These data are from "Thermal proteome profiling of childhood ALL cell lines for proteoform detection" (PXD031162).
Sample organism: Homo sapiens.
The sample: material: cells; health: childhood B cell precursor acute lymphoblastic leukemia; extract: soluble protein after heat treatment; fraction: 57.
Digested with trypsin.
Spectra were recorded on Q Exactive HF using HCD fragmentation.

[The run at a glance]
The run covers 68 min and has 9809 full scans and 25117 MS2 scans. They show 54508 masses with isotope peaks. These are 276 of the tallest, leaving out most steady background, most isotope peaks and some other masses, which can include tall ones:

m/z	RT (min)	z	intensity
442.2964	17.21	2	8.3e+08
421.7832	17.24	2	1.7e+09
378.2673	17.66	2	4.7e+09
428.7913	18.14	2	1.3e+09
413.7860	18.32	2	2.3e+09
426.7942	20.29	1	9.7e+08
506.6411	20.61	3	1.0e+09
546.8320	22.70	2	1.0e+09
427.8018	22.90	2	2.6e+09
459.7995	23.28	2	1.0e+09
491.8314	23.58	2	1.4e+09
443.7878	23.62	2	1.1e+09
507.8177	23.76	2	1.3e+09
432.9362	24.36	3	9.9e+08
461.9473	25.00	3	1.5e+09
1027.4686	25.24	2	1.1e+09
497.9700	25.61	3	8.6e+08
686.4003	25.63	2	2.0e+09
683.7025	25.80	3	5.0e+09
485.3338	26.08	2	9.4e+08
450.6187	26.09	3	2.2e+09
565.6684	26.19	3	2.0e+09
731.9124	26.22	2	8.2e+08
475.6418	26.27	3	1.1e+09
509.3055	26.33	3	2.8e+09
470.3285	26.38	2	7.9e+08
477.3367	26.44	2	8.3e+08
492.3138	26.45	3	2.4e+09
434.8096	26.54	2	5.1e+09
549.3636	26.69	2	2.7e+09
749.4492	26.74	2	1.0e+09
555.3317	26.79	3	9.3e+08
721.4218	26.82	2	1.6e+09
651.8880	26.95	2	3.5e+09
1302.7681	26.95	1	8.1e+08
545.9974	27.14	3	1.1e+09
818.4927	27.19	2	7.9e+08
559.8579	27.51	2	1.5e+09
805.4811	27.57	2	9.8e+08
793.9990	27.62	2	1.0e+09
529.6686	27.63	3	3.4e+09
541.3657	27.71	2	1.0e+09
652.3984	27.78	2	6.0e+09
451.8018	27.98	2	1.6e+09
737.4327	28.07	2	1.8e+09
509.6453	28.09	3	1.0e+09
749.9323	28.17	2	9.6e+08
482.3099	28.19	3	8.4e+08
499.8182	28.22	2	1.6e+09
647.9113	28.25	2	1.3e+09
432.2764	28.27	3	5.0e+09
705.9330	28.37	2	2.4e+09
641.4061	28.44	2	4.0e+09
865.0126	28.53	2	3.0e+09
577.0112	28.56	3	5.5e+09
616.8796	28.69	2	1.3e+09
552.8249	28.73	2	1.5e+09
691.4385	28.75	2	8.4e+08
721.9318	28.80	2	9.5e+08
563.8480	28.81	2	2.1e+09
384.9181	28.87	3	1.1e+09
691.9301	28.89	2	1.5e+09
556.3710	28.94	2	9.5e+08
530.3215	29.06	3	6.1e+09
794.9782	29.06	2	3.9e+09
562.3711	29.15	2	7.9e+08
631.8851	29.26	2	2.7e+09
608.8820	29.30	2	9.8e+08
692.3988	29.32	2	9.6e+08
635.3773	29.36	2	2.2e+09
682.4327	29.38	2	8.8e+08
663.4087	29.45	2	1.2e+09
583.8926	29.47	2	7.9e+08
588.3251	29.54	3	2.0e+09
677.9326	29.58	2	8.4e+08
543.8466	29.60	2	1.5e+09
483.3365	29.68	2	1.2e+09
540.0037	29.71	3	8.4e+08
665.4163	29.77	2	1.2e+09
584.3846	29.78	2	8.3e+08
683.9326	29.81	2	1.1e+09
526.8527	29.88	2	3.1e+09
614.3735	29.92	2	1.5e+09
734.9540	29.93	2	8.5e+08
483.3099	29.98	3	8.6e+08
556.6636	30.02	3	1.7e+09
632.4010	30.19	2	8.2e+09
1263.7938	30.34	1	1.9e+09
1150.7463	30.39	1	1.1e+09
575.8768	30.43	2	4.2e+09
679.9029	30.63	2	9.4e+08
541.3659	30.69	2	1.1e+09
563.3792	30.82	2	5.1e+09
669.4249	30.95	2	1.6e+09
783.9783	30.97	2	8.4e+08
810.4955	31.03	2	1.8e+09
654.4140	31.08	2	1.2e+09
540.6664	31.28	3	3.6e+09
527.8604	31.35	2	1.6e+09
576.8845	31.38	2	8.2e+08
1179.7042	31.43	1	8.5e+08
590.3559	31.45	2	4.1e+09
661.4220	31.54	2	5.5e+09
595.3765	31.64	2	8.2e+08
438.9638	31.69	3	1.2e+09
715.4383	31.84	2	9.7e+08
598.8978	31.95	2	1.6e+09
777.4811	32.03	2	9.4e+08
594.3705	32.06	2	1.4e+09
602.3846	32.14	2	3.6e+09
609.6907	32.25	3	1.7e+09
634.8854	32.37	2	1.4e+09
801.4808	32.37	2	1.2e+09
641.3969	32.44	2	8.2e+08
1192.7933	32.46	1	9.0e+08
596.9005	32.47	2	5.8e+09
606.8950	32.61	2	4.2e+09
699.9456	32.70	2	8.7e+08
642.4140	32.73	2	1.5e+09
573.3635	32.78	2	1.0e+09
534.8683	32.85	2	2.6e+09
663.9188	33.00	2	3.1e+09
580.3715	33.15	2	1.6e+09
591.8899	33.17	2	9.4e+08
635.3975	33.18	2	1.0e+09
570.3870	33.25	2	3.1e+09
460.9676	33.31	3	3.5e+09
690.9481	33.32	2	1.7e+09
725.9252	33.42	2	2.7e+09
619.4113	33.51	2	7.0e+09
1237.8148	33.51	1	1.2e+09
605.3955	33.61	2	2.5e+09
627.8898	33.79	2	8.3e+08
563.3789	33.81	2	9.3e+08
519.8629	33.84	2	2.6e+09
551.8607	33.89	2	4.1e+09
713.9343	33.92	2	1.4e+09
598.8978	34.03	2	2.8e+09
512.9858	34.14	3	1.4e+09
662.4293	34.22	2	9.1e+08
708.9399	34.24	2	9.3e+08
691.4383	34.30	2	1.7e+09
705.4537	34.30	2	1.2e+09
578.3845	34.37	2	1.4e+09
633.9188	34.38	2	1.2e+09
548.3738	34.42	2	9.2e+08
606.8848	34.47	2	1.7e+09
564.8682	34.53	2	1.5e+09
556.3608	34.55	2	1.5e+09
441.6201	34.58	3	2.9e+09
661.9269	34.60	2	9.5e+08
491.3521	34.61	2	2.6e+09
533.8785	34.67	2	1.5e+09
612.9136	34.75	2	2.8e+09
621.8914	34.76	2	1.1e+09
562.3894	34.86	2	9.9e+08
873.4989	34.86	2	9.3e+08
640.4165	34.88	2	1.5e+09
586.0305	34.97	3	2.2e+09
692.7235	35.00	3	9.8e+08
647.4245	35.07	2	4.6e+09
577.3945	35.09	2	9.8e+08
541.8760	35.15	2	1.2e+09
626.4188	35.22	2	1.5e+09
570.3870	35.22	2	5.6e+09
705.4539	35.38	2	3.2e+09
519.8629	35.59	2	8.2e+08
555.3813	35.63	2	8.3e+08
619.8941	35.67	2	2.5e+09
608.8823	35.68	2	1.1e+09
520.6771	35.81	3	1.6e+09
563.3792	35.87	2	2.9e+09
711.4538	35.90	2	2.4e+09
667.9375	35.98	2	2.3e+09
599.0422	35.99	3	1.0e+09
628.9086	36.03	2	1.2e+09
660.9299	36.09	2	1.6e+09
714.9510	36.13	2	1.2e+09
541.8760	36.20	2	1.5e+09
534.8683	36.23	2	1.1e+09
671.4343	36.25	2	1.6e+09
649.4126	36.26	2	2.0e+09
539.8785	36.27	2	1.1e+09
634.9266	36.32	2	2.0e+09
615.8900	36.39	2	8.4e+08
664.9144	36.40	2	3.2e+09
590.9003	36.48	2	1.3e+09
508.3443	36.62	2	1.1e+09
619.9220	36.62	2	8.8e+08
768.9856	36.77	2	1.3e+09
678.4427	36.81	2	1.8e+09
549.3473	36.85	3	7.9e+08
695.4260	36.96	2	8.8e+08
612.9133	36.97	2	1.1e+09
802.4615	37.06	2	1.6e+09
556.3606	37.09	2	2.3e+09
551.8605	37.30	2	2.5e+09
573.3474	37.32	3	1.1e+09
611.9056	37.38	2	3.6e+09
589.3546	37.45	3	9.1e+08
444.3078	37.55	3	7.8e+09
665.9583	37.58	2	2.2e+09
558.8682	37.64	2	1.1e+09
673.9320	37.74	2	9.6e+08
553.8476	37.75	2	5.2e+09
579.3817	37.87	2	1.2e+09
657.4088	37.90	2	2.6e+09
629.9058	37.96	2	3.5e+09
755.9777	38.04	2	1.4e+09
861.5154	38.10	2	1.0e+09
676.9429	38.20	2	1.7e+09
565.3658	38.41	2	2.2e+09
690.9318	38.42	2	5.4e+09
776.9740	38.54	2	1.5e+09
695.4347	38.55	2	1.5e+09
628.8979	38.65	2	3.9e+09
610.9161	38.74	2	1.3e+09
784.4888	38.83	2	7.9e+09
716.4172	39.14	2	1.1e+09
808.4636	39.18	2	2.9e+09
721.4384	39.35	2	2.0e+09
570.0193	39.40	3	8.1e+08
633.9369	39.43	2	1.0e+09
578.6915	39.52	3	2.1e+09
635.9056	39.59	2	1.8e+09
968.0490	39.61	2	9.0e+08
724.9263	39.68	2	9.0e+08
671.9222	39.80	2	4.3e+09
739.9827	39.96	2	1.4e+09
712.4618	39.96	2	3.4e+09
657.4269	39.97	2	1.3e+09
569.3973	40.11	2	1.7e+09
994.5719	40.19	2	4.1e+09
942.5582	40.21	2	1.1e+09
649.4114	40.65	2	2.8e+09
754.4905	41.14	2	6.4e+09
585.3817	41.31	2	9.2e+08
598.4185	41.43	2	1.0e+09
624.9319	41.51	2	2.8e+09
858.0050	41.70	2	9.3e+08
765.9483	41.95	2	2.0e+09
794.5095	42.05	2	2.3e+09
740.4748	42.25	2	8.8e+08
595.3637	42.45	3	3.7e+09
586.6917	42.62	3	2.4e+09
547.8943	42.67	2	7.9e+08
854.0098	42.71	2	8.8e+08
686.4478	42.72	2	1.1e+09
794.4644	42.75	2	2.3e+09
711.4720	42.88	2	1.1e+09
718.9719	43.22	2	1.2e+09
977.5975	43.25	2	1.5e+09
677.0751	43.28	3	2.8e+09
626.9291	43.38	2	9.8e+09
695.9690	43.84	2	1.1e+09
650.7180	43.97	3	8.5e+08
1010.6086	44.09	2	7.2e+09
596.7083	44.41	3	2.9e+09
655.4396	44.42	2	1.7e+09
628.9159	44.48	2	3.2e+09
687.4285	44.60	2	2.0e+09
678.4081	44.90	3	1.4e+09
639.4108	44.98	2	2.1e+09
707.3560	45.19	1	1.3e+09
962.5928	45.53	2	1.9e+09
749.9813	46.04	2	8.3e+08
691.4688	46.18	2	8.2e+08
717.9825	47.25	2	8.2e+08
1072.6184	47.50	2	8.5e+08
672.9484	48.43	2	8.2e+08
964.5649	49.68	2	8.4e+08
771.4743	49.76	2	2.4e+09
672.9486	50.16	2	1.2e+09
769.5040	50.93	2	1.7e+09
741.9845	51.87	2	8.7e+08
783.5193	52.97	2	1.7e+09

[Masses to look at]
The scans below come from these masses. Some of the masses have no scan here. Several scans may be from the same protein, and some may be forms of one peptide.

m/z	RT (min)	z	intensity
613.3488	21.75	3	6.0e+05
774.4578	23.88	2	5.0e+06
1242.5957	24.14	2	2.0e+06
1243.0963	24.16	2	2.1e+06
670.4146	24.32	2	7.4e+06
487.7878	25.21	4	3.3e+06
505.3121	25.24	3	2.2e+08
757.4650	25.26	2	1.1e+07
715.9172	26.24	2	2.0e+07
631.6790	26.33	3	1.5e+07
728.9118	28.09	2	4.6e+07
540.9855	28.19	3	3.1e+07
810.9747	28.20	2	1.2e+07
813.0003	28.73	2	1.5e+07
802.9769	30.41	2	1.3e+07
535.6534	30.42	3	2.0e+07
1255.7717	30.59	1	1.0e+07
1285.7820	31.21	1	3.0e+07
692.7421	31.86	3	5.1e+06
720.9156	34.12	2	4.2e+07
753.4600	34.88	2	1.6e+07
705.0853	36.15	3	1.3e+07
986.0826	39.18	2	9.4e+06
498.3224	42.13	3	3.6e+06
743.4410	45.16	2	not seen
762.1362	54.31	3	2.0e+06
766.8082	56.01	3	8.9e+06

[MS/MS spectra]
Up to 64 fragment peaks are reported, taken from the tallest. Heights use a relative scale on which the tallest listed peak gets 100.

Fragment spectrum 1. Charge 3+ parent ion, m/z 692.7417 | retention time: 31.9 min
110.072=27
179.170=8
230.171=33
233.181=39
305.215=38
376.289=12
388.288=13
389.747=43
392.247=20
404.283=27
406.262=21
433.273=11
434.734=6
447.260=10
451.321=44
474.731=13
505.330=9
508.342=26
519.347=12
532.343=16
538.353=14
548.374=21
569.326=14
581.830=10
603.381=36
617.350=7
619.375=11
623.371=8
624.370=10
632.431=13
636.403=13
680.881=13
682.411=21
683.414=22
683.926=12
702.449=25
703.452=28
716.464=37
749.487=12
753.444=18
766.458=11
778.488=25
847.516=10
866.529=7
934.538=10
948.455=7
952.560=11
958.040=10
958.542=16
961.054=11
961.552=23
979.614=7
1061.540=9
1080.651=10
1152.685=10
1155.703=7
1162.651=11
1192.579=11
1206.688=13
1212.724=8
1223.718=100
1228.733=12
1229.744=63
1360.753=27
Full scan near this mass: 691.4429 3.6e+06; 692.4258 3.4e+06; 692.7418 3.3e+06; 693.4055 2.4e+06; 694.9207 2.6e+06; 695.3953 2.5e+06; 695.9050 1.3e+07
What each peak is: 451.321 is y1, 778.488 is y4, 389.747 is y4²⁺, 447.260 is y5²⁺, 1162.651 is y8, 581.830 is y8²⁺, 1360.753 is y10, 680.881 is y10²⁺, 404.283 is b1, 532.343 is b2, 603.381 is b3, 716.464 is b4, 703.452 is y3-H2O, 376.289 is a1, 305.215 is whole tag
Call: (+304.21)-VQALPTPATN(+0.98)GNRK(+304.21)
ID confidence: almost certain, 99%
Other contenders: none
From: Kinesin-like protein KIF21A (KIF21A, Q7Z4S6)

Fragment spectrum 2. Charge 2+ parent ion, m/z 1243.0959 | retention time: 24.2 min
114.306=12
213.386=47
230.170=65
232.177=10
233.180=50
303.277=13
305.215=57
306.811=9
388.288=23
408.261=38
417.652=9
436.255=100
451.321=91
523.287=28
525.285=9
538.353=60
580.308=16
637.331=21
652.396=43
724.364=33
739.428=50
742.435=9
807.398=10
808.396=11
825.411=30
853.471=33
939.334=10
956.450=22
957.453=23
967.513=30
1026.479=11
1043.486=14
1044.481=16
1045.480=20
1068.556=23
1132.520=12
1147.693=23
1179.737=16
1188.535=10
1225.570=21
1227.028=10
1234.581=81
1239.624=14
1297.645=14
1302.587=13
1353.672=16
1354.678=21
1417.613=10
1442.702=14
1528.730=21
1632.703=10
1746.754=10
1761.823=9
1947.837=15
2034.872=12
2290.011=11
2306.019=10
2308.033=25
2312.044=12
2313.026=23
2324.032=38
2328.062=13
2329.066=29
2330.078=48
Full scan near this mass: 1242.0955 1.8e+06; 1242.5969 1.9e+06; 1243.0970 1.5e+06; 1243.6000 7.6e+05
What each peak is: 451.321 is y1, 538.353 is y2, 652.396 is y3, 739.428 is y4, 853.471 is y5, 967.513 is y6, 1068.556 is y7, 1239.624 is y9, 1353.672 is y11, 436.255 is b1, 523.287 is b2, 580.308 is b3, 637.331 is b4, 724.364 is b5, 825.411 is b6, 956.450 is b7, 1043.486 is b8, 807.398 is b6-H2O, 408.261 is a1, 305.215 is whole tag, 808.396 is b6-H2O 13C, 957.453 is b7 13C, 1044.481 is b8 13C, 1045.480 is b8 13C2, 1354.678 is y11 13C
Call: (+304.21)-MSGGSTMSSGGGNTNNSNSK(+304.21) isolated at M+2
ID confidence: almost certain, 99%
Other contenders: none
From: LIM domain-binding protein 1 (LDB1, Q86U70)

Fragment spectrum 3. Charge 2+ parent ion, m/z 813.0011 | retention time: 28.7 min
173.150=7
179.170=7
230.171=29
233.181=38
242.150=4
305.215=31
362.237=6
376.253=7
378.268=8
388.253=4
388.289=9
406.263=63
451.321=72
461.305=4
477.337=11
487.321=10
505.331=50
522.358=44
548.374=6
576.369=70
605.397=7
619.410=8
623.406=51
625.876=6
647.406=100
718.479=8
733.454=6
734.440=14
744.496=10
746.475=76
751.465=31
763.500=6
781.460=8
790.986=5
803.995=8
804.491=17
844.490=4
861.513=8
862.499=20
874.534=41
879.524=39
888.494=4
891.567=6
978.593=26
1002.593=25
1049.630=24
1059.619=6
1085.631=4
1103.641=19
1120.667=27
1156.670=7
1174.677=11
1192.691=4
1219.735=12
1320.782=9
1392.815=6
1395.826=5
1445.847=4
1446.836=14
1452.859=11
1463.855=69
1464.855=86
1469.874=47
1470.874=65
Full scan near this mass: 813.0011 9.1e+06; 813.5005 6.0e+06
What each peak is: 451.321 is y1, 522.358 is y2, 623.406 is y3, 751.465 is y4, 879.524 is y5, 978.593 is y6, 1049.630 is y7, 1120.667 is y8, 1219.735 is y9, 406.263 is b1, 505.331 is b2, 576.369 is b3, 647.406 is b4, 746.475 is b5, 874.534 is b6, 1002.593 is b7, 1103.641 is b8, 1174.677 is b9, 605.397 is y3-H2O, 733.454 is y4-H2O, 734.440 is y4-NH3, 861.513 is y5-H2O, 862.499 is y5-NH3, 487.321 is b2-H2O, 1085.631 is b8-H2O, 1156.670 is b9-H2O, 378.268 is a1, 477.337 is a2, 548.374 is a3, 619.410 is a4, 718.479 is a5, 803.995 is precursor-H2O²⁺, 804.491 is precursor-NH3²⁺, 242.150 is VAA internal, 305.215 is whole tag
Call: (+304.21)-TVAAVQQTAK(+304.21)
ID confidence: almost certain, 99%
Other contenders: none
From: TBC1 domain family member 1 (TBC1D1, Q86TI0)

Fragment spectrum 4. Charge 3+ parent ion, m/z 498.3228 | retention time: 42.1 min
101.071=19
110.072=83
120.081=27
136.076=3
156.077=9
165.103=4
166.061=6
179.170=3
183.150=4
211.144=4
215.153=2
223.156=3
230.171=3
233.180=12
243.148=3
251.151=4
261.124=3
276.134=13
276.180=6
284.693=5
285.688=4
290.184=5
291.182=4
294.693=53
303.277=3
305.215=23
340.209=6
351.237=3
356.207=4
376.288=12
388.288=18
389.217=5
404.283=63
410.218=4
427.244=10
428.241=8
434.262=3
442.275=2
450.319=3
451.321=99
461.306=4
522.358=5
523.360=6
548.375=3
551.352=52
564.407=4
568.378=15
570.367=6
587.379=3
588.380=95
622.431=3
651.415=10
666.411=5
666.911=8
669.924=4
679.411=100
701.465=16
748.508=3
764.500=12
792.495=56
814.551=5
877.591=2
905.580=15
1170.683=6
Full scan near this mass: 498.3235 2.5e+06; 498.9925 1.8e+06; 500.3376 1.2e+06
What each peak is: 451.321 is y1, 588.380 is y2, 294.693 is y2²⁺, 701.465 is y3, 351.237 is y3²⁺, 814.551 is y4, 404.283 is b1, 551.352 is b2, 679.411 is b3, 792.495 is b4, 905.580 is b5, 570.367 is y2-H2O, 376.288 is a1, 523.360 is a2, 651.415 is a3, 764.500 is a4, 877.591 is a5, 223.156 is LH-CO internal, 251.151 is LH internal, 276.134 is FQ internal, 389.217 is FQL internal, 101.071 is immonium Q, 110.072 is immonium H, 120.081 is immonium F, 305.215 is whole tag
Call: (+304.21)-VFQLLHK(+304.21)
ID confidence: about even, 50%
Other contenders: (+304.21)-VFQLIHK(+304.21) (about even, 50%)
Leucine and isoleucine cannot be told apart here.
From: FYVE, RhoGEF and PH domain-containing protein 6 (FGD6, Q6ZV73) (or a close relative)

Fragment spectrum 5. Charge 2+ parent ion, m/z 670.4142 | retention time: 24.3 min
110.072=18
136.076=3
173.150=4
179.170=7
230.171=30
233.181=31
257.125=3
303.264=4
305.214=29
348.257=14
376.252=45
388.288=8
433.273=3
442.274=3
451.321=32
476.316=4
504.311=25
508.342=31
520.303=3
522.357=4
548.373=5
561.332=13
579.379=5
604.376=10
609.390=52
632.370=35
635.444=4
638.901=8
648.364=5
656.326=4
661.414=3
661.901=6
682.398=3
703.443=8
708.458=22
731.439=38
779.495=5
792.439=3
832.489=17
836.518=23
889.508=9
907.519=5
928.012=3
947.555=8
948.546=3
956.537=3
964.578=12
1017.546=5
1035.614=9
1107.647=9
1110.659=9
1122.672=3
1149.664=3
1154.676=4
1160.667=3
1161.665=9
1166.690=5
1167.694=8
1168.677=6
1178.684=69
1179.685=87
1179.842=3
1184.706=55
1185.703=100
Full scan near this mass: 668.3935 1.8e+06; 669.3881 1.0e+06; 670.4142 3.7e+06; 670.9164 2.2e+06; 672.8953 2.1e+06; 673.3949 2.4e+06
What each peak is: 451.321 is y1, 508.342 is y2, 609.390 is y3, 708.458 is y4, 779.495 is y5, 836.518 is y6, 964.578 is y7, 376.252 is b1, 504.311 is b2, 561.332 is b3, 632.370 is b4, 731.439 is b5, 832.489 is b6, 889.508 is b7, 947.555 is y7-NH3, 348.257 is a1, 476.316 is a2, 604.376 is a4, 703.443 is a5, 661.414 is precursor-H2O²⁺, 661.901 is precursor-NH3²⁺, 257.125 is QGA internal, 305.214 is whole tag
Call: (+304.21)-AQGAVTGK(+304.21)
ID confidence: almost certain, 99%
Other contenders: none
From: DNA repair protein XRCC1 (XRCC1, P18887)

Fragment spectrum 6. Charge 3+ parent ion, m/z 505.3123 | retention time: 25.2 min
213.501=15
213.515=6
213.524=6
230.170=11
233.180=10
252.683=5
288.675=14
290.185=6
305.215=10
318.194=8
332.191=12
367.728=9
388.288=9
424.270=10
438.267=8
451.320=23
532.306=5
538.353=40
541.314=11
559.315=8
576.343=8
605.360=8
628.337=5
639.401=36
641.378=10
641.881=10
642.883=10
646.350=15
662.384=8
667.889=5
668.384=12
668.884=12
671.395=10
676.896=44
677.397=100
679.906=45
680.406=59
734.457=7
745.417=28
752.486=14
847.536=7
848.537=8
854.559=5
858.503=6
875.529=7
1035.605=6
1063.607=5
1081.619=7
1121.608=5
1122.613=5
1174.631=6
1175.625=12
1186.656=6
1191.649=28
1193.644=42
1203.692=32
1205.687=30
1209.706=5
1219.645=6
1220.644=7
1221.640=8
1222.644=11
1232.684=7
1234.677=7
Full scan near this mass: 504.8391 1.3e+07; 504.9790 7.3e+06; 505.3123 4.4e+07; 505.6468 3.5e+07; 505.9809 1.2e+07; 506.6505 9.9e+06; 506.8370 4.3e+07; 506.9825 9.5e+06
What each peak is: 451.320 is y1, 538.353 is y2, 639.401 is y3, 752.486 is y4, 576.343 is b2, 288.675 is b2²⁺, 332.191 is b3²⁺, 875.529 is b5, 438.267 is b5²⁺, 1063.607 is b7, 532.306 is b7²⁺, 1035.605 is y7-H2O, 559.315 is b2-NH3, 646.350 is b3-NH3, 745.417 is b4-NH3, 858.503 is b5-NH3, 847.536 is a5, 305.215 is whole tag
Call: (+304.21)-RDSVLTSK(+304.21)
ID confidence: almost certain, 99%
Other contenders: none
From: DnaJ homolog subfamily C member 8 (DNAJC8, O75937)

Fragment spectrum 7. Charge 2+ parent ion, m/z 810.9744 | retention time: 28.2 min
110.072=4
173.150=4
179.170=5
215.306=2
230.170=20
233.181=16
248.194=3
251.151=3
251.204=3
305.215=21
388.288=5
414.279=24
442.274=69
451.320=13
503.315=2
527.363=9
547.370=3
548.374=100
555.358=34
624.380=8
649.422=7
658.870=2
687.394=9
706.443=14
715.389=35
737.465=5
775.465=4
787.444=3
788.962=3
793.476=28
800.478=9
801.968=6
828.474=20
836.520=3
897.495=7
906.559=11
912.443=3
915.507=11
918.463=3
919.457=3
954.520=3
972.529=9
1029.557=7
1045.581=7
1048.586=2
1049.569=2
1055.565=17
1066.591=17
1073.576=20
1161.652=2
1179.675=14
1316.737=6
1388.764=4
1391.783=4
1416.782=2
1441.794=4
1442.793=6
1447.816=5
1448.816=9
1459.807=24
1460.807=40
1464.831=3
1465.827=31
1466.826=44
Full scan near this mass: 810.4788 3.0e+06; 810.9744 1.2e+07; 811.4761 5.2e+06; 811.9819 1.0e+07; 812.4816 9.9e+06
What each peak is: 451.320 is y1, 548.374 is y2, 649.422 is y3, 706.443 is y4, 793.476 is y5, 906.559 is y6, 1066.591 is y7, 1179.675 is y8, 442.274 is b1, 555.358 is b2, 715.389 is b3, 828.474 is b4, 915.507 is b5, 972.529 is b6, 1073.576 is b7, 775.465 is y5-H2O, 1048.586 is y7-H2O, 1049.569 is y7-NH3, 897.495 is b5-H2O, 954.520 is b6-H2O, 1055.565 is b7-H2O, 414.279 is a1, 527.363 is a2, 687.394 is a3, 800.478 is a4, 1045.581 is a7, 801.968 is precursor-H2O²⁺, 110.072 is immonium H, 305.215 is whole tag
Call: (+304.21)-HLC(+57.02)ISGTPK(+304.21)
ID confidence: almost certain, 99%
Other contenders: none
From: Dual E2 ubiquitin-conjugating enzyme/E3 ubiquitin-protein ligase BIRC6 (BIRC6, Q9NR09)

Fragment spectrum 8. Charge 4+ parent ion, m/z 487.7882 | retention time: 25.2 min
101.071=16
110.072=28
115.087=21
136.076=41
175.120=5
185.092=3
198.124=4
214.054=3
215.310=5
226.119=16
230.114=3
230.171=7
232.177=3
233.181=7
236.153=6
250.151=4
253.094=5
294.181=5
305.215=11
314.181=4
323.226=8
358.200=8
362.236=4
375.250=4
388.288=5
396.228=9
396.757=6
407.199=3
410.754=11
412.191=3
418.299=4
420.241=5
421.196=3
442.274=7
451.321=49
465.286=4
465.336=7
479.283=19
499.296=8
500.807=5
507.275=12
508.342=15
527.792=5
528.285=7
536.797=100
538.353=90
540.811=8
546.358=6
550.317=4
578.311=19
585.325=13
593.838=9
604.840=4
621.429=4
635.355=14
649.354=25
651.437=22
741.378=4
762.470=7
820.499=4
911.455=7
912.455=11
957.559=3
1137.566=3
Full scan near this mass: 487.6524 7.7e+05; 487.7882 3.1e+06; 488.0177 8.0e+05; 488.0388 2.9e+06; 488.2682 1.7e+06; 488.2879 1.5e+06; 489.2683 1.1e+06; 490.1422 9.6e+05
What each peak is: 451.321 is y1, 538.353 is y2, 651.437 is y3, 820.499 is b4, 410.754 is b4²⁺, 957.559 is b5, 479.283 is b5²⁺, 536.797 is b6²⁺, 358.200 is b6³⁺, 585.325 is b7²⁺, 649.354 is b8²⁺, 762.470 is y4-NH3, 527.792 is b6-H2O²⁺, 528.285 is b6-NH3²⁺, 198.124 is PQ-CO internal, 226.119 is PQ internal, 253.094 is HD internal, 101.071 is immonium Q, 110.072 is immonium H, 136.076 is immonium Y, 305.215 is whole tag
Call: (+304.21)-RVPYHDPQISK(+304.21)
ID confidence: almost certain, 99%
Other contenders: none
From: Nuclear protein MDM1 (MDM1, Q8TC05)

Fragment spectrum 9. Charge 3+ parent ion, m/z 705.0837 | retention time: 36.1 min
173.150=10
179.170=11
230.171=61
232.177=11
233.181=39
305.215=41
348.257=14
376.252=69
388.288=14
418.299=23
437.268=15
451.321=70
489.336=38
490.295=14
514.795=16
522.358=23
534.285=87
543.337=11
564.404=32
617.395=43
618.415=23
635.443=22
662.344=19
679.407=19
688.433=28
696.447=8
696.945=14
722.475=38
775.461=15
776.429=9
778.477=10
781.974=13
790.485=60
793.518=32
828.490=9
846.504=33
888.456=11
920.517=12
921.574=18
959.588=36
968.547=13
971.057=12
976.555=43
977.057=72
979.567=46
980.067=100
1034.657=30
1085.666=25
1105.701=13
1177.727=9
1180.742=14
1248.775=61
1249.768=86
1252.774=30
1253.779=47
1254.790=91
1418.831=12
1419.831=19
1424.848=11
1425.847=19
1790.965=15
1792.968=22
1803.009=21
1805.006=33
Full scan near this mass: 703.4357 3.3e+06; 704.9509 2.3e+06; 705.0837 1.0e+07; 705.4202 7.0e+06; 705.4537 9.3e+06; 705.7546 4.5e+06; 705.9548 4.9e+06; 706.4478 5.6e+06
What each peak is: 451.321 is y1, 679.407 is y4, 778.477 is y5, 1085.666 is y8, 543.337 is y8²⁺, 790.485 is y12²⁺, 534.285 is b3, 662.344 is b4, 514.795 is b7²⁺, 781.974 is y12-NH3²⁺, 305.215 is whole tag
Call: (+304.21)-GGN(+0.98)QLPRPPIVGGNK(+304.21)
ID confidence: about even, 60%
Other contenders: none
From: Actin nucleation-promoting factor WAS (WAS, P42768), if the peptide is right

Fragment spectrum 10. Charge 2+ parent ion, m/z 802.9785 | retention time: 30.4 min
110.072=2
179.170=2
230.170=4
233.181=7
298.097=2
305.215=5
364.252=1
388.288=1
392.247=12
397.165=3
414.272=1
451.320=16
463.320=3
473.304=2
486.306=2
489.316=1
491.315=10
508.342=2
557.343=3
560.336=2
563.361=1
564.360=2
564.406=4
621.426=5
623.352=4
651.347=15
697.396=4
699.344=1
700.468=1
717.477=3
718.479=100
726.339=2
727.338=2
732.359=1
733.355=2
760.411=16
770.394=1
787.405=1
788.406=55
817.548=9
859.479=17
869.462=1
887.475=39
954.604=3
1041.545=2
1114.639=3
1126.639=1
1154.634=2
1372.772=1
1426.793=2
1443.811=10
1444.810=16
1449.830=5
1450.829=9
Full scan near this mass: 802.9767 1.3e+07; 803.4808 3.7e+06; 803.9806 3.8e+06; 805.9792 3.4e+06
What each peak is: 451.320 is y1, 564.406 is y2, 621.426 is y3, 718.479 is y4, 817.548 is y5, 954.604 is y6, 1114.639 is y7, 392.247 is b1, 491.315 is b2, 651.347 is b3, 788.406 is b4, 887.475 is b5, 1041.545 is b7, 1154.634 is b8, 700.468 is y4-H2O, 473.304 is b2-H2O, 770.394 is b4-H2O, 869.462 is b5-H2O, 364.252 is a1, 463.320 is a2, 623.352 is a3, 760.411 is a4, 859.479 is a5, 1126.639 is a8, 298.097 is C(+57.02)H internal, 397.165 is VC(+57.02)H internal, 110.072 is immonium H, 305.215 is whole tag
Call: (+304.21)-SVC(+57.02)HVPGLK(+304.21)
ID confidence: almost certain, 99%
Other contenders: none
From: E3 ubiquitin-protein ligase TRIM21 (TRIM21, P19474)

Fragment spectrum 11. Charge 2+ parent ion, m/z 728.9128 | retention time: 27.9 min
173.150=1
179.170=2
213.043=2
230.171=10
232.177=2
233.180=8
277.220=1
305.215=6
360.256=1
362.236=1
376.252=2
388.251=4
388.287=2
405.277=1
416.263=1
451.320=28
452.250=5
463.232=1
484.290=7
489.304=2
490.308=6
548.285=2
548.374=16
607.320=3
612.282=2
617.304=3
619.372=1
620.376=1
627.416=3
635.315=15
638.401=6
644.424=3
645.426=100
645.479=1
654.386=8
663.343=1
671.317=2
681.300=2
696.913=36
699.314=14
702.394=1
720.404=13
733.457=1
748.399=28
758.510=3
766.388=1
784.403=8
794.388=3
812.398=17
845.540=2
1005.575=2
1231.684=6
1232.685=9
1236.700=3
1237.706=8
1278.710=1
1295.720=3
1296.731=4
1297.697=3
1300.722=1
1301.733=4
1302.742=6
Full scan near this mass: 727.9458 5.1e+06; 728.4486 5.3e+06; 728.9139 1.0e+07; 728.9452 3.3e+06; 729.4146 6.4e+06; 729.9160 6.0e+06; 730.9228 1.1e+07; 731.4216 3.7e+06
What each peak is: 451.320 is y1, 548.374 is y2, 645.426 is y3, 758.510 is y4, 845.540 is y5, 1005.575 is y6, 452.250 is b1, 612.282 is b2, 699.314 is b3, 812.398 is b4, 627.416 is y3-H2O, 548.285 is b2-CH4SO, 635.315 is b3-CH4SO, 681.300 is b3-H2O, 748.399 is b4-CH4SO, 794.388 is b4-H2O, 671.317 is a3, 784.403 is a4, 696.913 is precursor-CH4SO²⁺, 720.404 is precursor-NH3²⁺, 305.215 is whole tag
Call: (+304.21)-M(+15.99)C(+57.02)SIPPK(+304.21)
ID confidence: almost certain, 99%
Other contenders: none
From: Calcium-regulated heat-stable protein 1 (CARHSP1, Q9Y2V2)

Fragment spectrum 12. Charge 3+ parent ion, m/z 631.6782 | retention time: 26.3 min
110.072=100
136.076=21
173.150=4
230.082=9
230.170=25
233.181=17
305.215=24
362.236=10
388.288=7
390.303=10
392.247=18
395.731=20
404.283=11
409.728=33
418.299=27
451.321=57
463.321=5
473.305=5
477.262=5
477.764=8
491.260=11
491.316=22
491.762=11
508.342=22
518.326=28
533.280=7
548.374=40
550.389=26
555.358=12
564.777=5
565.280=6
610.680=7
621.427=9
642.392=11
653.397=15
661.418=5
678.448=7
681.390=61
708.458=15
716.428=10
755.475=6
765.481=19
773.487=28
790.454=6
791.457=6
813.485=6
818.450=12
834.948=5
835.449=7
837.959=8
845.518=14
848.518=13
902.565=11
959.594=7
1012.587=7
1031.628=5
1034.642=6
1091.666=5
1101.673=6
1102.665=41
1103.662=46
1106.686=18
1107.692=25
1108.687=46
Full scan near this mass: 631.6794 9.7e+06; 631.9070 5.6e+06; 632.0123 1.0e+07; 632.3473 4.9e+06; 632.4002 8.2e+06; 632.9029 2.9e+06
What each peak is: 451.321 is y1, 550.389 is y2, 678.448 is y3, 765.481 is y4, 404.283 is b1, 518.326 is b2, 681.390 is b3, 818.450 is b4, 409.728 is b4²⁺, 491.260 is b5²⁺, 564.777 is b6²⁺, 661.418 is y3-NH3, 848.518 is y5-CH4SO, 653.397 is a3, 790.454 is a4, 110.072 is immonium H, 136.076 is immonium Y, 305.215 is whole tag, 491.762 is b5²⁺ 13C, 565.280 is b6²⁺ 13C
Call: (+304.21)-VNYHYM(+15.99)SQVK(+304.21)
ID confidence: almost certain, 99%
Other contenders: none
From: Dual E2 ubiquitin-conjugating enzyme/E3 ubiquitin-protein ligase BIRC6 (BIRC6, Q9NR09)

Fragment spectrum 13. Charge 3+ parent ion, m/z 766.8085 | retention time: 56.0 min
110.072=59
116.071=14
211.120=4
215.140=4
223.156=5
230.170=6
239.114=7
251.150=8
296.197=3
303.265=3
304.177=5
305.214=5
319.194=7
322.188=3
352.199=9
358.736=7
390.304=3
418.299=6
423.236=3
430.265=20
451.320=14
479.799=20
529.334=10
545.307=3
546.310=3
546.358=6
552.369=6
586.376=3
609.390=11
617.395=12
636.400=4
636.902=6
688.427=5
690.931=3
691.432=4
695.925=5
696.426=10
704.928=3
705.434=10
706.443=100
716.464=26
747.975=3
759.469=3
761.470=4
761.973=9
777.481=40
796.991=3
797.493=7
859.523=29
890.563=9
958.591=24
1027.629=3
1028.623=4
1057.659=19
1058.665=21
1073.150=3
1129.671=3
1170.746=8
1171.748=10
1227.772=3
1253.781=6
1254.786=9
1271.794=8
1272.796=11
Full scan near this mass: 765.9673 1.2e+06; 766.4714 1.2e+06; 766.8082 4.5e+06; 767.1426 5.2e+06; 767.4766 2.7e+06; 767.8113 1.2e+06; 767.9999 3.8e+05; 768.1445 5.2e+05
What each peak is: 451.320 is y1, 552.369 is y2, 609.390 is y3, 706.443 is y4, 777.481 is y5, 890.563 is y6, 1027.629 is y7, 418.299 is b1, 546.358 is b2, 617.395 is b3, 716.464 is b4, 859.523 is b5, 958.591 is b6, 1057.659 is b7, 1170.746 is b8, 1271.794 is b9, 704.928 is b10²⁺, 761.470 is b11²⁺, 796.991 is b12²⁺, 296.197 is y3-H2O²⁺, 688.427 is y4-H2O, 759.469 is y5-H2O, 529.334 is b2-NH3, 1253.781 is b9-H2O, 695.925 is b10-H2O²⁺, 390.304 is a1, 211.120 is TH-CO internal, 215.140 is IT internal, 223.156 is HL-CO internal, 239.114 is TH internal, 251.150 is HL internal, 322.188 is HLA internal, 352.199 is ITH internal, 423.236 is THLA internal, 110.072 is immonium H, 305.214 is whole tag, 1058.665 is b7 13C, 1171.748 is b8 13C, 1272.796 is b9 13C
Call: (+304.21)-LQAVE(+14.02)VVITHLAPGTK(+304.21)
ID confidence: highly likely, 90%
Other contenders: none
From: Calcium-regulated heat-stable protein 1 (CARHSP1, Q9Y2V2)

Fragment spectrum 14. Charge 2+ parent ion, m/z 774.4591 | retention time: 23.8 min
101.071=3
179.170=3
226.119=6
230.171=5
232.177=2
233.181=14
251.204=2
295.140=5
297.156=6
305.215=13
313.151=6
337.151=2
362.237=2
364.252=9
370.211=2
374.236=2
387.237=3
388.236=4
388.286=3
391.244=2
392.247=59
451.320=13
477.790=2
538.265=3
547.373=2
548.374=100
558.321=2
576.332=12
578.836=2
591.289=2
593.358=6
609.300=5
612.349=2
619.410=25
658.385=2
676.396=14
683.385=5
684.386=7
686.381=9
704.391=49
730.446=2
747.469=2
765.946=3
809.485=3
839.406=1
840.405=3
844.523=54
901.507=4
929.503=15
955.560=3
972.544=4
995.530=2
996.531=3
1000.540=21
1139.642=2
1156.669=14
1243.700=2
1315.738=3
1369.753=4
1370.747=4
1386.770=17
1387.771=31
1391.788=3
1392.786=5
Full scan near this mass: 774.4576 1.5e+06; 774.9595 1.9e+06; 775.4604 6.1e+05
What each peak is: 451.320 is y1, 548.374 is y2, 619.410 is y3, 747.469 is y4, 374.236 is y4²⁺, 844.523 is y5, 1156.669 is y8, 578.836 is y8²⁺, 392.247 is b1, 576.332 is b3, 704.391 is b4, 929.503 is b6, 1000.540 is b7, 730.446 is y4-NH3, 955.560 is y6-NH3, 1139.642 is y8-NH3, 558.321 is b3-H2O, 686.381 is b4-H2O, 364.252 is a1, 676.396 is a4, 901.507 is a6, 972.544 is a7, 765.946 is precursor-NH3²⁺, 226.119 is QP internal, 295.140 is PSQ-H2O internal, 297.156 is PQA internal, 313.151 is PSQ internal, 538.265 is PSQPQ internal, 609.300 is PSQPQA internal, 101.071 is immonium Q, 305.215 is whole tag
Call: (+304.21)-SPSQPQAPK(+304.21)
ID confidence: almost certain, 99%
Other contenders: none
From: Hematopoietic SH2 domain-containing protein (HSH2D, Q96JZ2)

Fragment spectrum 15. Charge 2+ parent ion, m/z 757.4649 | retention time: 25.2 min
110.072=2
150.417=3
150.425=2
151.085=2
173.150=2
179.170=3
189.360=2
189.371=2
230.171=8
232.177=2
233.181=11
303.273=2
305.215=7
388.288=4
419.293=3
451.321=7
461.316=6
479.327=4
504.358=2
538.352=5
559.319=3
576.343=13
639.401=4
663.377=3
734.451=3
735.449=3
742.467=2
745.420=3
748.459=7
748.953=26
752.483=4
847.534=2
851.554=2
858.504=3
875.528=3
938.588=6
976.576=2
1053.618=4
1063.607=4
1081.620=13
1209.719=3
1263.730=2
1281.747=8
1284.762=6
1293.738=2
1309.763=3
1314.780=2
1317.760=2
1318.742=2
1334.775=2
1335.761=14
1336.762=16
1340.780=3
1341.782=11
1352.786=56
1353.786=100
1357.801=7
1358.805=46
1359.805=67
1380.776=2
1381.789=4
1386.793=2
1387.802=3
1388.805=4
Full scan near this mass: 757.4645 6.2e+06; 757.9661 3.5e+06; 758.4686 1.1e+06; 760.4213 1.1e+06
Same neutral mass as scan 6, in a different charge state and at about the same time. Recurring here: scan 6's b2, b5, b7, y1, y2, y3 and y4.
What each peak is: 451.321 is y1, 538.352 is y2, 639.401 is y3, 752.483 is y4, 851.554 is y5, 938.588 is y6, 1053.618 is y7, 461.316 is b1, 576.343 is b2, 663.377 is b3, 875.528 is b5, 976.576 is b6, 1063.607 is b7, 559.319 is b2-NH3, 745.420 is b4-NH3, 858.504 is b5-NH3, 847.534 is a5, 748.459 is precursor-H2O²⁺, 748.953 is precursor-NH3²⁺, 305.215 is whole tag
Call: (+304.21)-RDSVLTSK(+304.21)
ID confidence: almost certain, 99%
Other contenders: none
From: DnaJ homolog subfamily C member 8 (DNAJC8, O75937)

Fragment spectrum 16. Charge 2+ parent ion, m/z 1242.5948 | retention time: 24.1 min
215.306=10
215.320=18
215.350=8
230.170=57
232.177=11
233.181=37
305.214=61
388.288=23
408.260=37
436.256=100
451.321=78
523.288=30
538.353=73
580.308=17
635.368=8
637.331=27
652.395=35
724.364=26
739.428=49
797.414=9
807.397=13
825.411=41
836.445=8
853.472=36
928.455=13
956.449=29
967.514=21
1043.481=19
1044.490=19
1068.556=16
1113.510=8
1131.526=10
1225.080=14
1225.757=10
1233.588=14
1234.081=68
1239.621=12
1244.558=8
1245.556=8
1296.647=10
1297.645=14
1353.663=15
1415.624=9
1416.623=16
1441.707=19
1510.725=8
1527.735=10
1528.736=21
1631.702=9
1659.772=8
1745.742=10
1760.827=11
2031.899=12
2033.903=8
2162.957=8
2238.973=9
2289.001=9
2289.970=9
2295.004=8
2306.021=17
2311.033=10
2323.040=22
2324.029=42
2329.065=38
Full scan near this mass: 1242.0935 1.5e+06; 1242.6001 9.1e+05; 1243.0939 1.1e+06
What each peak is: 451.321 is y1, 538.353 is y2, 652.395 is y3, 739.428 is y4, 853.472 is y5, 967.514 is y6, 1068.556 is y7, 1239.621 is y9, 1296.647 is y10, 1353.663 is y11, 1527.735 is y13, 436.256 is b1, 523.288 is b2, 580.308 is b3, 637.331 is b4, 724.364 is b5, 825.411 is b6, 956.449 is b7, 1043.481 is b8, 1244.558 is b11, 1415.624 is b13, 635.368 is y3-NH3, 836.445 is y5-NH3, 807.397 is b6-H2O, 408.260 is a1, 797.414 is a6, 928.455 is a7, 1233.588 is precursor-NH3²⁺, 305.214 is whole tag, 1044.490 is b8 13C, 1234.081 is precursor-NH3²⁺ 13C, 1245.556 is b11 13C, 1297.645 is y10 13C, 1416.623 is b13 13C, 1528.736 is y13 13C
Call: (+304.21)-MSGGSTMSSGGGNTNNSNSK(+304.21) isolated at M+1
ID confidence: almost certain, 99%
Other contenders: none
From: LIM domain-binding protein 1 (LDB1, Q86U70)

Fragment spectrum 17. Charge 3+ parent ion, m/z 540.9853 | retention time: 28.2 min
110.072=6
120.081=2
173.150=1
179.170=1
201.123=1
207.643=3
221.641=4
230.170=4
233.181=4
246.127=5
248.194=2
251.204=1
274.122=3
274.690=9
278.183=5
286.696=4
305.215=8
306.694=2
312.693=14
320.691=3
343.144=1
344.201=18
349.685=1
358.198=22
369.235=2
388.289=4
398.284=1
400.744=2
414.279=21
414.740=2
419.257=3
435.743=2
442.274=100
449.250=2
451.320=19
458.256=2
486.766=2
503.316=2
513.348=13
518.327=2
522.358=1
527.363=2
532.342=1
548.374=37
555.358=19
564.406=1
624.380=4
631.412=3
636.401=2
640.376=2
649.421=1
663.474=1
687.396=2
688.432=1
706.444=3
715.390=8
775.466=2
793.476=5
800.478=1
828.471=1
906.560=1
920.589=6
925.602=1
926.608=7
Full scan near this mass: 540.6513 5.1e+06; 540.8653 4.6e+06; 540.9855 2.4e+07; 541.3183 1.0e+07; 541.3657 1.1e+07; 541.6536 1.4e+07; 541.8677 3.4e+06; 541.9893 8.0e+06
Same neutral mass as scan 7, at another charge and at about the same time. Recurring here: scan 7's b3, b4, y1, y2, y3, y4, y5 and y6.
What each peak is: 451.320 is y1, 548.374 is y2, 274.690 is y2²⁺, 649.421 is y3, 706.444 is y4, 793.476 is y5, 906.560 is y6, 442.274 is b1, 221.641 is b1²⁺, 555.358 is b2, 278.183 is b2²⁺, 715.390 is b3, 358.198 is b3²⁺, 828.471 is b4, 414.740 is b4²⁺, 458.256 is b5²⁺, 486.766 is b6²⁺, 631.412 is y3-H2O, 688.432 is y4-H2O, 775.466 is y5-H2O, 449.250 is b5-H2O²⁺, 414.279 is a1, 527.363 is a2, 687.396 is a3, 800.478 is a4, 201.123 is IS internal, 246.127 is LC(+57.02)-CO internal, 274.122 is LC(+57.02) internal, 110.072 is immonium H, 305.215 is whole tag
Call: (+304.21)-HLC(+57.02)ISGTPK(+304.21)
ID confidence: almost certain, 99%
Other contenders: none
From: Dual E2 ubiquitin-conjugating enzyme/E3 ubiquitin-protein ligase BIRC6 (BIRC6, Q9NR09)

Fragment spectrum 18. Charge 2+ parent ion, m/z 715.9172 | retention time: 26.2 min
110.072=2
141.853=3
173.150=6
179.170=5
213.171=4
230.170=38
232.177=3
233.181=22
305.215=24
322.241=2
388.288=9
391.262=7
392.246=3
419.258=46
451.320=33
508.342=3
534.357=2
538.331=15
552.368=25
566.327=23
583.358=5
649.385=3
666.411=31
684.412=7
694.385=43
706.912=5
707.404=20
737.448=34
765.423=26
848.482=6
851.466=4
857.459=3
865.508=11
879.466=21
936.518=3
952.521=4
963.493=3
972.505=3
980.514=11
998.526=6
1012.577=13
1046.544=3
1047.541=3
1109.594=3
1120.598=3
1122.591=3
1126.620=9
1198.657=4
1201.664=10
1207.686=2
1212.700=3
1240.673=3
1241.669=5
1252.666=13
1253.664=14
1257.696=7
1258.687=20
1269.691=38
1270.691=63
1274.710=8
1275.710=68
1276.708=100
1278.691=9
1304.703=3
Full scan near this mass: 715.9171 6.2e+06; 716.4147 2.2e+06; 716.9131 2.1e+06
What each peak is: 451.320 is y1, 552.368 is y2, 666.411 is y3, 737.448 is y4, 865.508 is y5, 1012.577 is y6, 419.258 is b1, 566.327 is b2, 694.385 is b3, 765.423 is b4, 879.466 is b5, 980.514 is b6, 534.357 is y2-H2O, 649.385 is y3-NH3, 848.482 is y5-NH3, 963.493 is b6-NH3, 391.262 is a1, 538.331 is a2, 851.466 is a5, 952.521 is a6, 706.912 is precursor-H2O²⁺, 707.404 is precursor-NH3²⁺, 305.215 is whole tag
Call: (+304.21)-NFQANTK(+304.21)
ID confidence: almost certain, 99%
Other contenders: none
From: DnaJ homolog subfamily C member 8 (DNAJC8, O75937)

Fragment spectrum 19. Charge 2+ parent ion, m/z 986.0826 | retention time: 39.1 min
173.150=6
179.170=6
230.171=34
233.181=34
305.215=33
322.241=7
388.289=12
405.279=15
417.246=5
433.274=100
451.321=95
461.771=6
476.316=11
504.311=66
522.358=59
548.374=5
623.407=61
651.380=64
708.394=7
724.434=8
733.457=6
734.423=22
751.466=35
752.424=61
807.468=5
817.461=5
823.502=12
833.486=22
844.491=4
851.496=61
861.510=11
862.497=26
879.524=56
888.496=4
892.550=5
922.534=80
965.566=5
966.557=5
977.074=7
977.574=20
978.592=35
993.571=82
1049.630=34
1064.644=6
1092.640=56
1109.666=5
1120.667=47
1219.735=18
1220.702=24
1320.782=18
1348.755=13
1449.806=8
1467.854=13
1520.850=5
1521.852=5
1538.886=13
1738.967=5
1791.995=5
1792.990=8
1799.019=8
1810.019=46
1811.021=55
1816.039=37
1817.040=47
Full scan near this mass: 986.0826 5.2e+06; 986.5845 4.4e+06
Relative to scan 3, this peptide measures about 346.16 Da heavier. Shared peaks include scan 3's y2, y3, y4, y5, y6, y7, y8 and y9. Moved by the same mass: that scan's b1 to 752.424 (b4 here), b2 to 851.496 (b5 here), b3 to 922.534 (b6 here), b4 to 993.571 (b7 here), b5 to 1092.640 (b8 here).
What each peak is: 451.321 is y1, 522.358 is y2, 623.407 is y3, 751.466 is y4, 879.524 is y5, 978.592 is y6, 1049.630 is y7, 1120.667 is y8, 1219.735 is y9, 1320.782 is y10, 1467.854 is y11, 734.423 is y11²⁺, 1538.886 is y12, 433.274 is b1, 504.311 is b2, 651.380 is b3, 752.424 is b4, 851.496 is b5, 922.534 is b6, 993.571 is b7, 1092.640 is b8, 1220.702 is b9, 1348.755 is b10, 1449.806 is b11, 1520.850 is b12, 733.457 is y4-H2O, 861.510 is y5-H2O, 862.497 is y5-NH3, 1521.852 is y12-NH3, 833.486 is b5-H2O, 405.279 is a1, 476.316 is a2, 724.434 is a4, 823.502 is a5, 1064.644 is a8, 977.074 is precursor-H2O²⁺, 977.574 is precursor-NH3²⁺, 305.215 is whole tag
Call: (+304.21)-QAFTVAAVQQTAK(+304.21)
ID confidence: almost certain, 99%
Other contenders: none
From: TBC1 domain family member 1 (TBC1D1, Q86TI0)

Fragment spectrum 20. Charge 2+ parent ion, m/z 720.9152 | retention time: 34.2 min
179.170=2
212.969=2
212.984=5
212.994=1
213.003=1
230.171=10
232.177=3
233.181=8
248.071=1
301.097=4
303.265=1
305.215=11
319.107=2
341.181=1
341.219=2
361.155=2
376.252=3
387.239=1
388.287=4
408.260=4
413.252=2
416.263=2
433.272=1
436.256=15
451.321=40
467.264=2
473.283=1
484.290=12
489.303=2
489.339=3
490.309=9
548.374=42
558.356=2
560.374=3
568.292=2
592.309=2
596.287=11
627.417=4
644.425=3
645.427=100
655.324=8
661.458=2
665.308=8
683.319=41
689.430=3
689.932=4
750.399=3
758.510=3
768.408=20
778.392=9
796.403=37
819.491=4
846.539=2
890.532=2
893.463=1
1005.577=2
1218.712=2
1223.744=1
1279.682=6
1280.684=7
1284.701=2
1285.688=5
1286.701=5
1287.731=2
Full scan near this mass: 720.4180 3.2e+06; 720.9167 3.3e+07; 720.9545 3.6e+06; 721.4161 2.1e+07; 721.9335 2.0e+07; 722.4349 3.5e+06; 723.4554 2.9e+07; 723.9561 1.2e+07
Against scan 11, the neutral mass is about 16.00 Da lighter. Shared peaks include scan 11's y1, y2, y3, y4 and y6. Moved by the same mass: that scan's b1 to 436.256, b2 to 596.287, b3 to 683.319, b4 to 796.403.
What each peak is: 451.321 is y1, 548.374 is y2, 645.427 is y3, 758.510 is y4, 1005.577 is y6, 436.256 is b1, 596.287 is b2, 683.319 is b3, 796.403 is b4, 893.463 is b5, 627.417 is y3-H2O, 665.308 is b3-H2O, 778.392 is b4-H2O, 408.260 is a1, 568.292 is a2, 655.324 is a3, 768.408 is a4, 248.071 is C(+57.02)S internal, 361.155 is C(+57.02)SI internal, 305.215 is whole tag
Call: (+304.21)-MC(+57.02)SIPPK(+304.21)
ID confidence: almost certain, 99%
Other contenders: none
From: Calcium-regulated heat-stable protein 1 (CARHSP1, Q9Y2V2)

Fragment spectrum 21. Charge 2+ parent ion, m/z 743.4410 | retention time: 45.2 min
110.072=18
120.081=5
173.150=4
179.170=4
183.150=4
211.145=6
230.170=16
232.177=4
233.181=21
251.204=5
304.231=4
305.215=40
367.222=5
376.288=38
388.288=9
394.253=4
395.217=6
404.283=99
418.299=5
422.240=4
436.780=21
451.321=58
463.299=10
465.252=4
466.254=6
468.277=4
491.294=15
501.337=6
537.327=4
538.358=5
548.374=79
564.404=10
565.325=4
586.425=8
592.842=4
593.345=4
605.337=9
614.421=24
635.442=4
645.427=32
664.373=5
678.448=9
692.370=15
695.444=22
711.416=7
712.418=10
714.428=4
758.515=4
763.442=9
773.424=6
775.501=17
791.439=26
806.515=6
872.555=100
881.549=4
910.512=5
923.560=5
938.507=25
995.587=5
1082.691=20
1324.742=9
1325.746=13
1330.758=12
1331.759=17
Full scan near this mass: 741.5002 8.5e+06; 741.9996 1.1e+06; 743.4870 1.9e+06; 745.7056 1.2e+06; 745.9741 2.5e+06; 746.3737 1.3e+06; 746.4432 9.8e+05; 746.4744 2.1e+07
What each peak is: 451.321 is y1, 548.374 is y2, 695.444 is y3, 881.549 is y5, 995.587 is y6, 491.294 is b1, 605.337 is b2, 692.370 is b3, 791.439 is b4, 938.507 is b5, 773.424 is b4-H2O, 463.299 is a1, 664.373 is a3, 763.442 is a4, 910.512 is a5, 120.081 is immonium F, 305.215 is whole tag
Call: (+304.21)-WNSVFPK(+304.21)
ID confidence: almost certain, 99%
Other contenders: none
From: Dual E2 ubiquitin-conjugating enzyme/E3 ubiquitin-protein ligase BIRC6 (BIRC6, Q9NR09)

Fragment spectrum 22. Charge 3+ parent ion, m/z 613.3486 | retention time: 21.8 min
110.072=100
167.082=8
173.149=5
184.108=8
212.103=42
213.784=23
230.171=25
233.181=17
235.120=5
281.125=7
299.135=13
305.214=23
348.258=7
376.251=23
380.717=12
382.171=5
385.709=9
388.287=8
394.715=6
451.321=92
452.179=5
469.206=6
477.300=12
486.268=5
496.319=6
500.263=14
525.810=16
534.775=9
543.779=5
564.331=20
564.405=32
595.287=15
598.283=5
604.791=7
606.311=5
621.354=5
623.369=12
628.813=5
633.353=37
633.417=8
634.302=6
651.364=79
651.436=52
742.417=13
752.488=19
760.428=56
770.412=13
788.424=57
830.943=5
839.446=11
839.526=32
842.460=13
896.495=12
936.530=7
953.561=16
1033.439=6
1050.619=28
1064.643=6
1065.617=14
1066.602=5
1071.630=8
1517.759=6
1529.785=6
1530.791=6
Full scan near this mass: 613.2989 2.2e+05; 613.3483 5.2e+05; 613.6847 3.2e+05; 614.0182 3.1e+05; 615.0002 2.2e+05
What each peak is: 451.321 is y1, 564.405 is y2, 651.436 is y3, 752.488 is y4, 953.561 is y6, 1050.619 is y7, 525.810 is y7²⁺, 376.251 is b1, 477.300 is b2, 564.331 is b3, 651.364 is b4, 788.424 is b5, 394.715 is b5²⁺, 500.263 is b7²⁺, 543.779 is b8²⁺, 936.530 is y6-NH3, 633.353 is b4-H2O, 770.412 is b5-H2O, 385.709 is b5-H2O²⁺, 534.775 is b8-H2O²⁺, 628.813 is b10-H2O²⁺, 348.258 is a1, 623.369 is a4, 760.428 is a5, 184.108 is PN-CO internal, 212.103 is PN internal, 235.120 is HP internal, 281.125 is PNS-H2O internal, 299.135 is PNS internal, 110.072 is immonium H, 305.214 is whole tag
Call: (+304.21)-ATSSHPNSTSLK(+304.21)
ID confidence: almost certain, 99%
Other contenders: none
From: E3 ubiquitin/ISG15 ligase TRIM25 (TRIM25, Q14258)

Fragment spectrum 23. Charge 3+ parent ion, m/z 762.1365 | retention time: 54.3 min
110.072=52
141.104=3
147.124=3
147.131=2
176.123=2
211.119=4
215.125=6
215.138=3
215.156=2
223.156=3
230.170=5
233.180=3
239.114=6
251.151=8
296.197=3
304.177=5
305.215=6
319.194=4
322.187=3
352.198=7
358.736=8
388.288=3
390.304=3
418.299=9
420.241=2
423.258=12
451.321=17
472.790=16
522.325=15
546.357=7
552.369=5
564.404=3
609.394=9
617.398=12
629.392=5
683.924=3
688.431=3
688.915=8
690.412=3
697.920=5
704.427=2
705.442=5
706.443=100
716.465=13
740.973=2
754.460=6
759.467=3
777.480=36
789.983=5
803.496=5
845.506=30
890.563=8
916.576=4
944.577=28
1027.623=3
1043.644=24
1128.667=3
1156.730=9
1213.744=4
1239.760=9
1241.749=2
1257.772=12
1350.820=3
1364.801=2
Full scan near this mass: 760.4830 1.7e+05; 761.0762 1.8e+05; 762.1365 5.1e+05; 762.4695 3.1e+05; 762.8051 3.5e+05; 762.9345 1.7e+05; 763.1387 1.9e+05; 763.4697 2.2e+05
Relative to scan 13, this peptide measures about 14.02 Da lighter. The peaks in common include scan 13's b4, y1, y2, y3, y4, y5, y6 and y7. Moved by the same mass: scan 13's b5 to 845.506, b6 to 944.577, b7 to 1043.644, b8 to 1156.730, b9 to 1257.772.
What each peak is: 451.321 is y1, 552.369 is y2, 609.394 is y3, 706.443 is y4, 777.480 is y5, 890.563 is y6, 1027.623 is y7, 1128.667 is y8, 1241.749 is y9, 418.299 is b1, 546.357 is b2, 617.398 is b3, 716.465 is b4, 845.506 is b5, 944.577 is b6, 1043.644 is b7, 1156.730 is b8, 1257.772 is b9, 697.920 is b10²⁺, 754.460 is b11²⁺, 789.983 is b12²⁺, 296.197 is y3-H2O²⁺, 688.431 is y4-H2O, 759.467 is y5-H2O, 1239.760 is b9-H2O, 688.915 is b10-H2O²⁺, 390.304 is a1, 916.576 is a6, 211.119 is TH-CO internal, 215.138 is IT internal, 223.156 is HL-CO internal, 239.114 is TH internal, 251.151 is HL internal, 322.187 is HLA internal, 352.198 is ITH internal, 110.072 is immonium H, 305.215 is whole tag
Call: (+304.21)-LQAVEVVITHLAPGTK(+304.21)
ID confidence: almost certain, 99%
Other contenders: none
From: Calcium-regulated heat-stable protein 1 (CARHSP1, Q9Y2V2)

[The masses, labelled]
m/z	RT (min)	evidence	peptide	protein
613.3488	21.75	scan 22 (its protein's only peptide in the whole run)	(+304.21)-ATSSHPNSTSLK(+304.21)	TRIM25 (rests on one peptide)
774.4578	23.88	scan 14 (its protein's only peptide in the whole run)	(+304.21)-SPSQPQAPK(+304.21)	HSH2D (rests on one peptide)
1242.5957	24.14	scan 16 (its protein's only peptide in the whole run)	(+304.21)-MSGGSTMSSGGGNTNNSNSK(+304.21) isolated at M+1	LDB1 (rests on one peptide)
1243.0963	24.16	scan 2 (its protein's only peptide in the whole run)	(+304.21)-MSGGSTMSSGGGNTNNSNSK(+304.21) isolated at M+2	LDB1 (rests on one peptide)
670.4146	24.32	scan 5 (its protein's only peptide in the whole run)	(+304.21)-AQGAVTGK(+304.21)	XRCC1 (rests on one peptide)
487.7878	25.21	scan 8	(+304.21)-RVPYHDPQISK(+304.21)	MDM1
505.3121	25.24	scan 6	(+304.21)-RDSVLTSK(+304.21)	DNAJC8
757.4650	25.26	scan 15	(+304.21)-RDSVLTSK(+304.21)	DNAJC8
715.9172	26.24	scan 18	(+304.21)-NFQANTK(+304.21)	DNAJC8
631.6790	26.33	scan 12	(+304.21)-VNYHYM(+15.99)SQVK(+304.21)	BIRC6
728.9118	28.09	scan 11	(+304.21)-M(+15.99)C(+57.02)SIPPK(+304.21)	CARHSP1
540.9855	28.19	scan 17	(+304.21)-HLC(+57.02)ISGTPK(+304.21)	BIRC6
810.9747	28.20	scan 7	(+304.21)-HLC(+57.02)ISGTPK(+304.21)	BIRC6
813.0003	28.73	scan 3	(+304.21)-TVAAVQQTAK(+304.21)	TBC1D1
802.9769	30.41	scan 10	(+304.21)-SVC(+57.02)HVPGLK(+304.21)	TRIM21
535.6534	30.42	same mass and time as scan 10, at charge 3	(+304.21)-SVC(+57.02)HVPGLK(+304.21)	TRIM21
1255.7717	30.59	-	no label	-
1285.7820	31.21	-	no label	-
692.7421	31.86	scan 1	(+304.21)-VQALPTPATN(+0.98)GNRK(+304.21)	KIF21A
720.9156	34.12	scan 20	(+304.21)-MC(+57.02)SIPPK(+304.21)	CARHSP1
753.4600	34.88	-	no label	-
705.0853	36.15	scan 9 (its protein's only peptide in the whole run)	(+304.21)-GGN(+0.98)QLPRPPIVGGNK(+304.21) (uncertain)	WAS, if the peptide is right (rests on one peptide)
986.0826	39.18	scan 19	(+304.21)-QAFTVAAVQQTAK(+304.21)	TBC1D1
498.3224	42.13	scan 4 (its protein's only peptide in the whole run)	(+304.21)-VFQLLHK(+304.21) (I or L uncertain)	FGD6 (or a close relative) (rests on one peptide)
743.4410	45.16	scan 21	(+304.21)-WNSVFPK(+304.21)	BIRC6
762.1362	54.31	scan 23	(+304.21)-LQAVEVVITHLAPGTK(+304.21)	CARHSP1
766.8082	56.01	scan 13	(+304.21)-LQAVE(+14.02)VVITHLAPGTK(+304.21)	CARHSP1

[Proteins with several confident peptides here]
- Scans 3 and 19: 2 peptides of TBC1 domain family member 1 (TBC1D1, Q86TI0). These scans cover residues 369-381 of its 1168 residues.
- Scans 6, 15 and 18: 2 peptides of DnaJ homolog subfamily C member 8 (DNAJC8, O75937). These scans cover residues 33-40 and 225-231 of its 253 residues.
- Scans 7, 12, 17 and 21: 3 peptides of Dual E2 ubiquitin-conjugating enzyme/E3 ubiquitin-protein ligase BIRC6 (BIRC6, Q9NR09). These scans cover residues 706-712, 2065-2073 and 4555-4564 of its 4857 residues.
- Scans 11, 13, 20 and 23: 2 peptides of Calcium-regulated heat-stable protein 1 (CARHSP1, Q9Y2V2). These scans cover residues 111-117 and 121-136 of its 147 residues.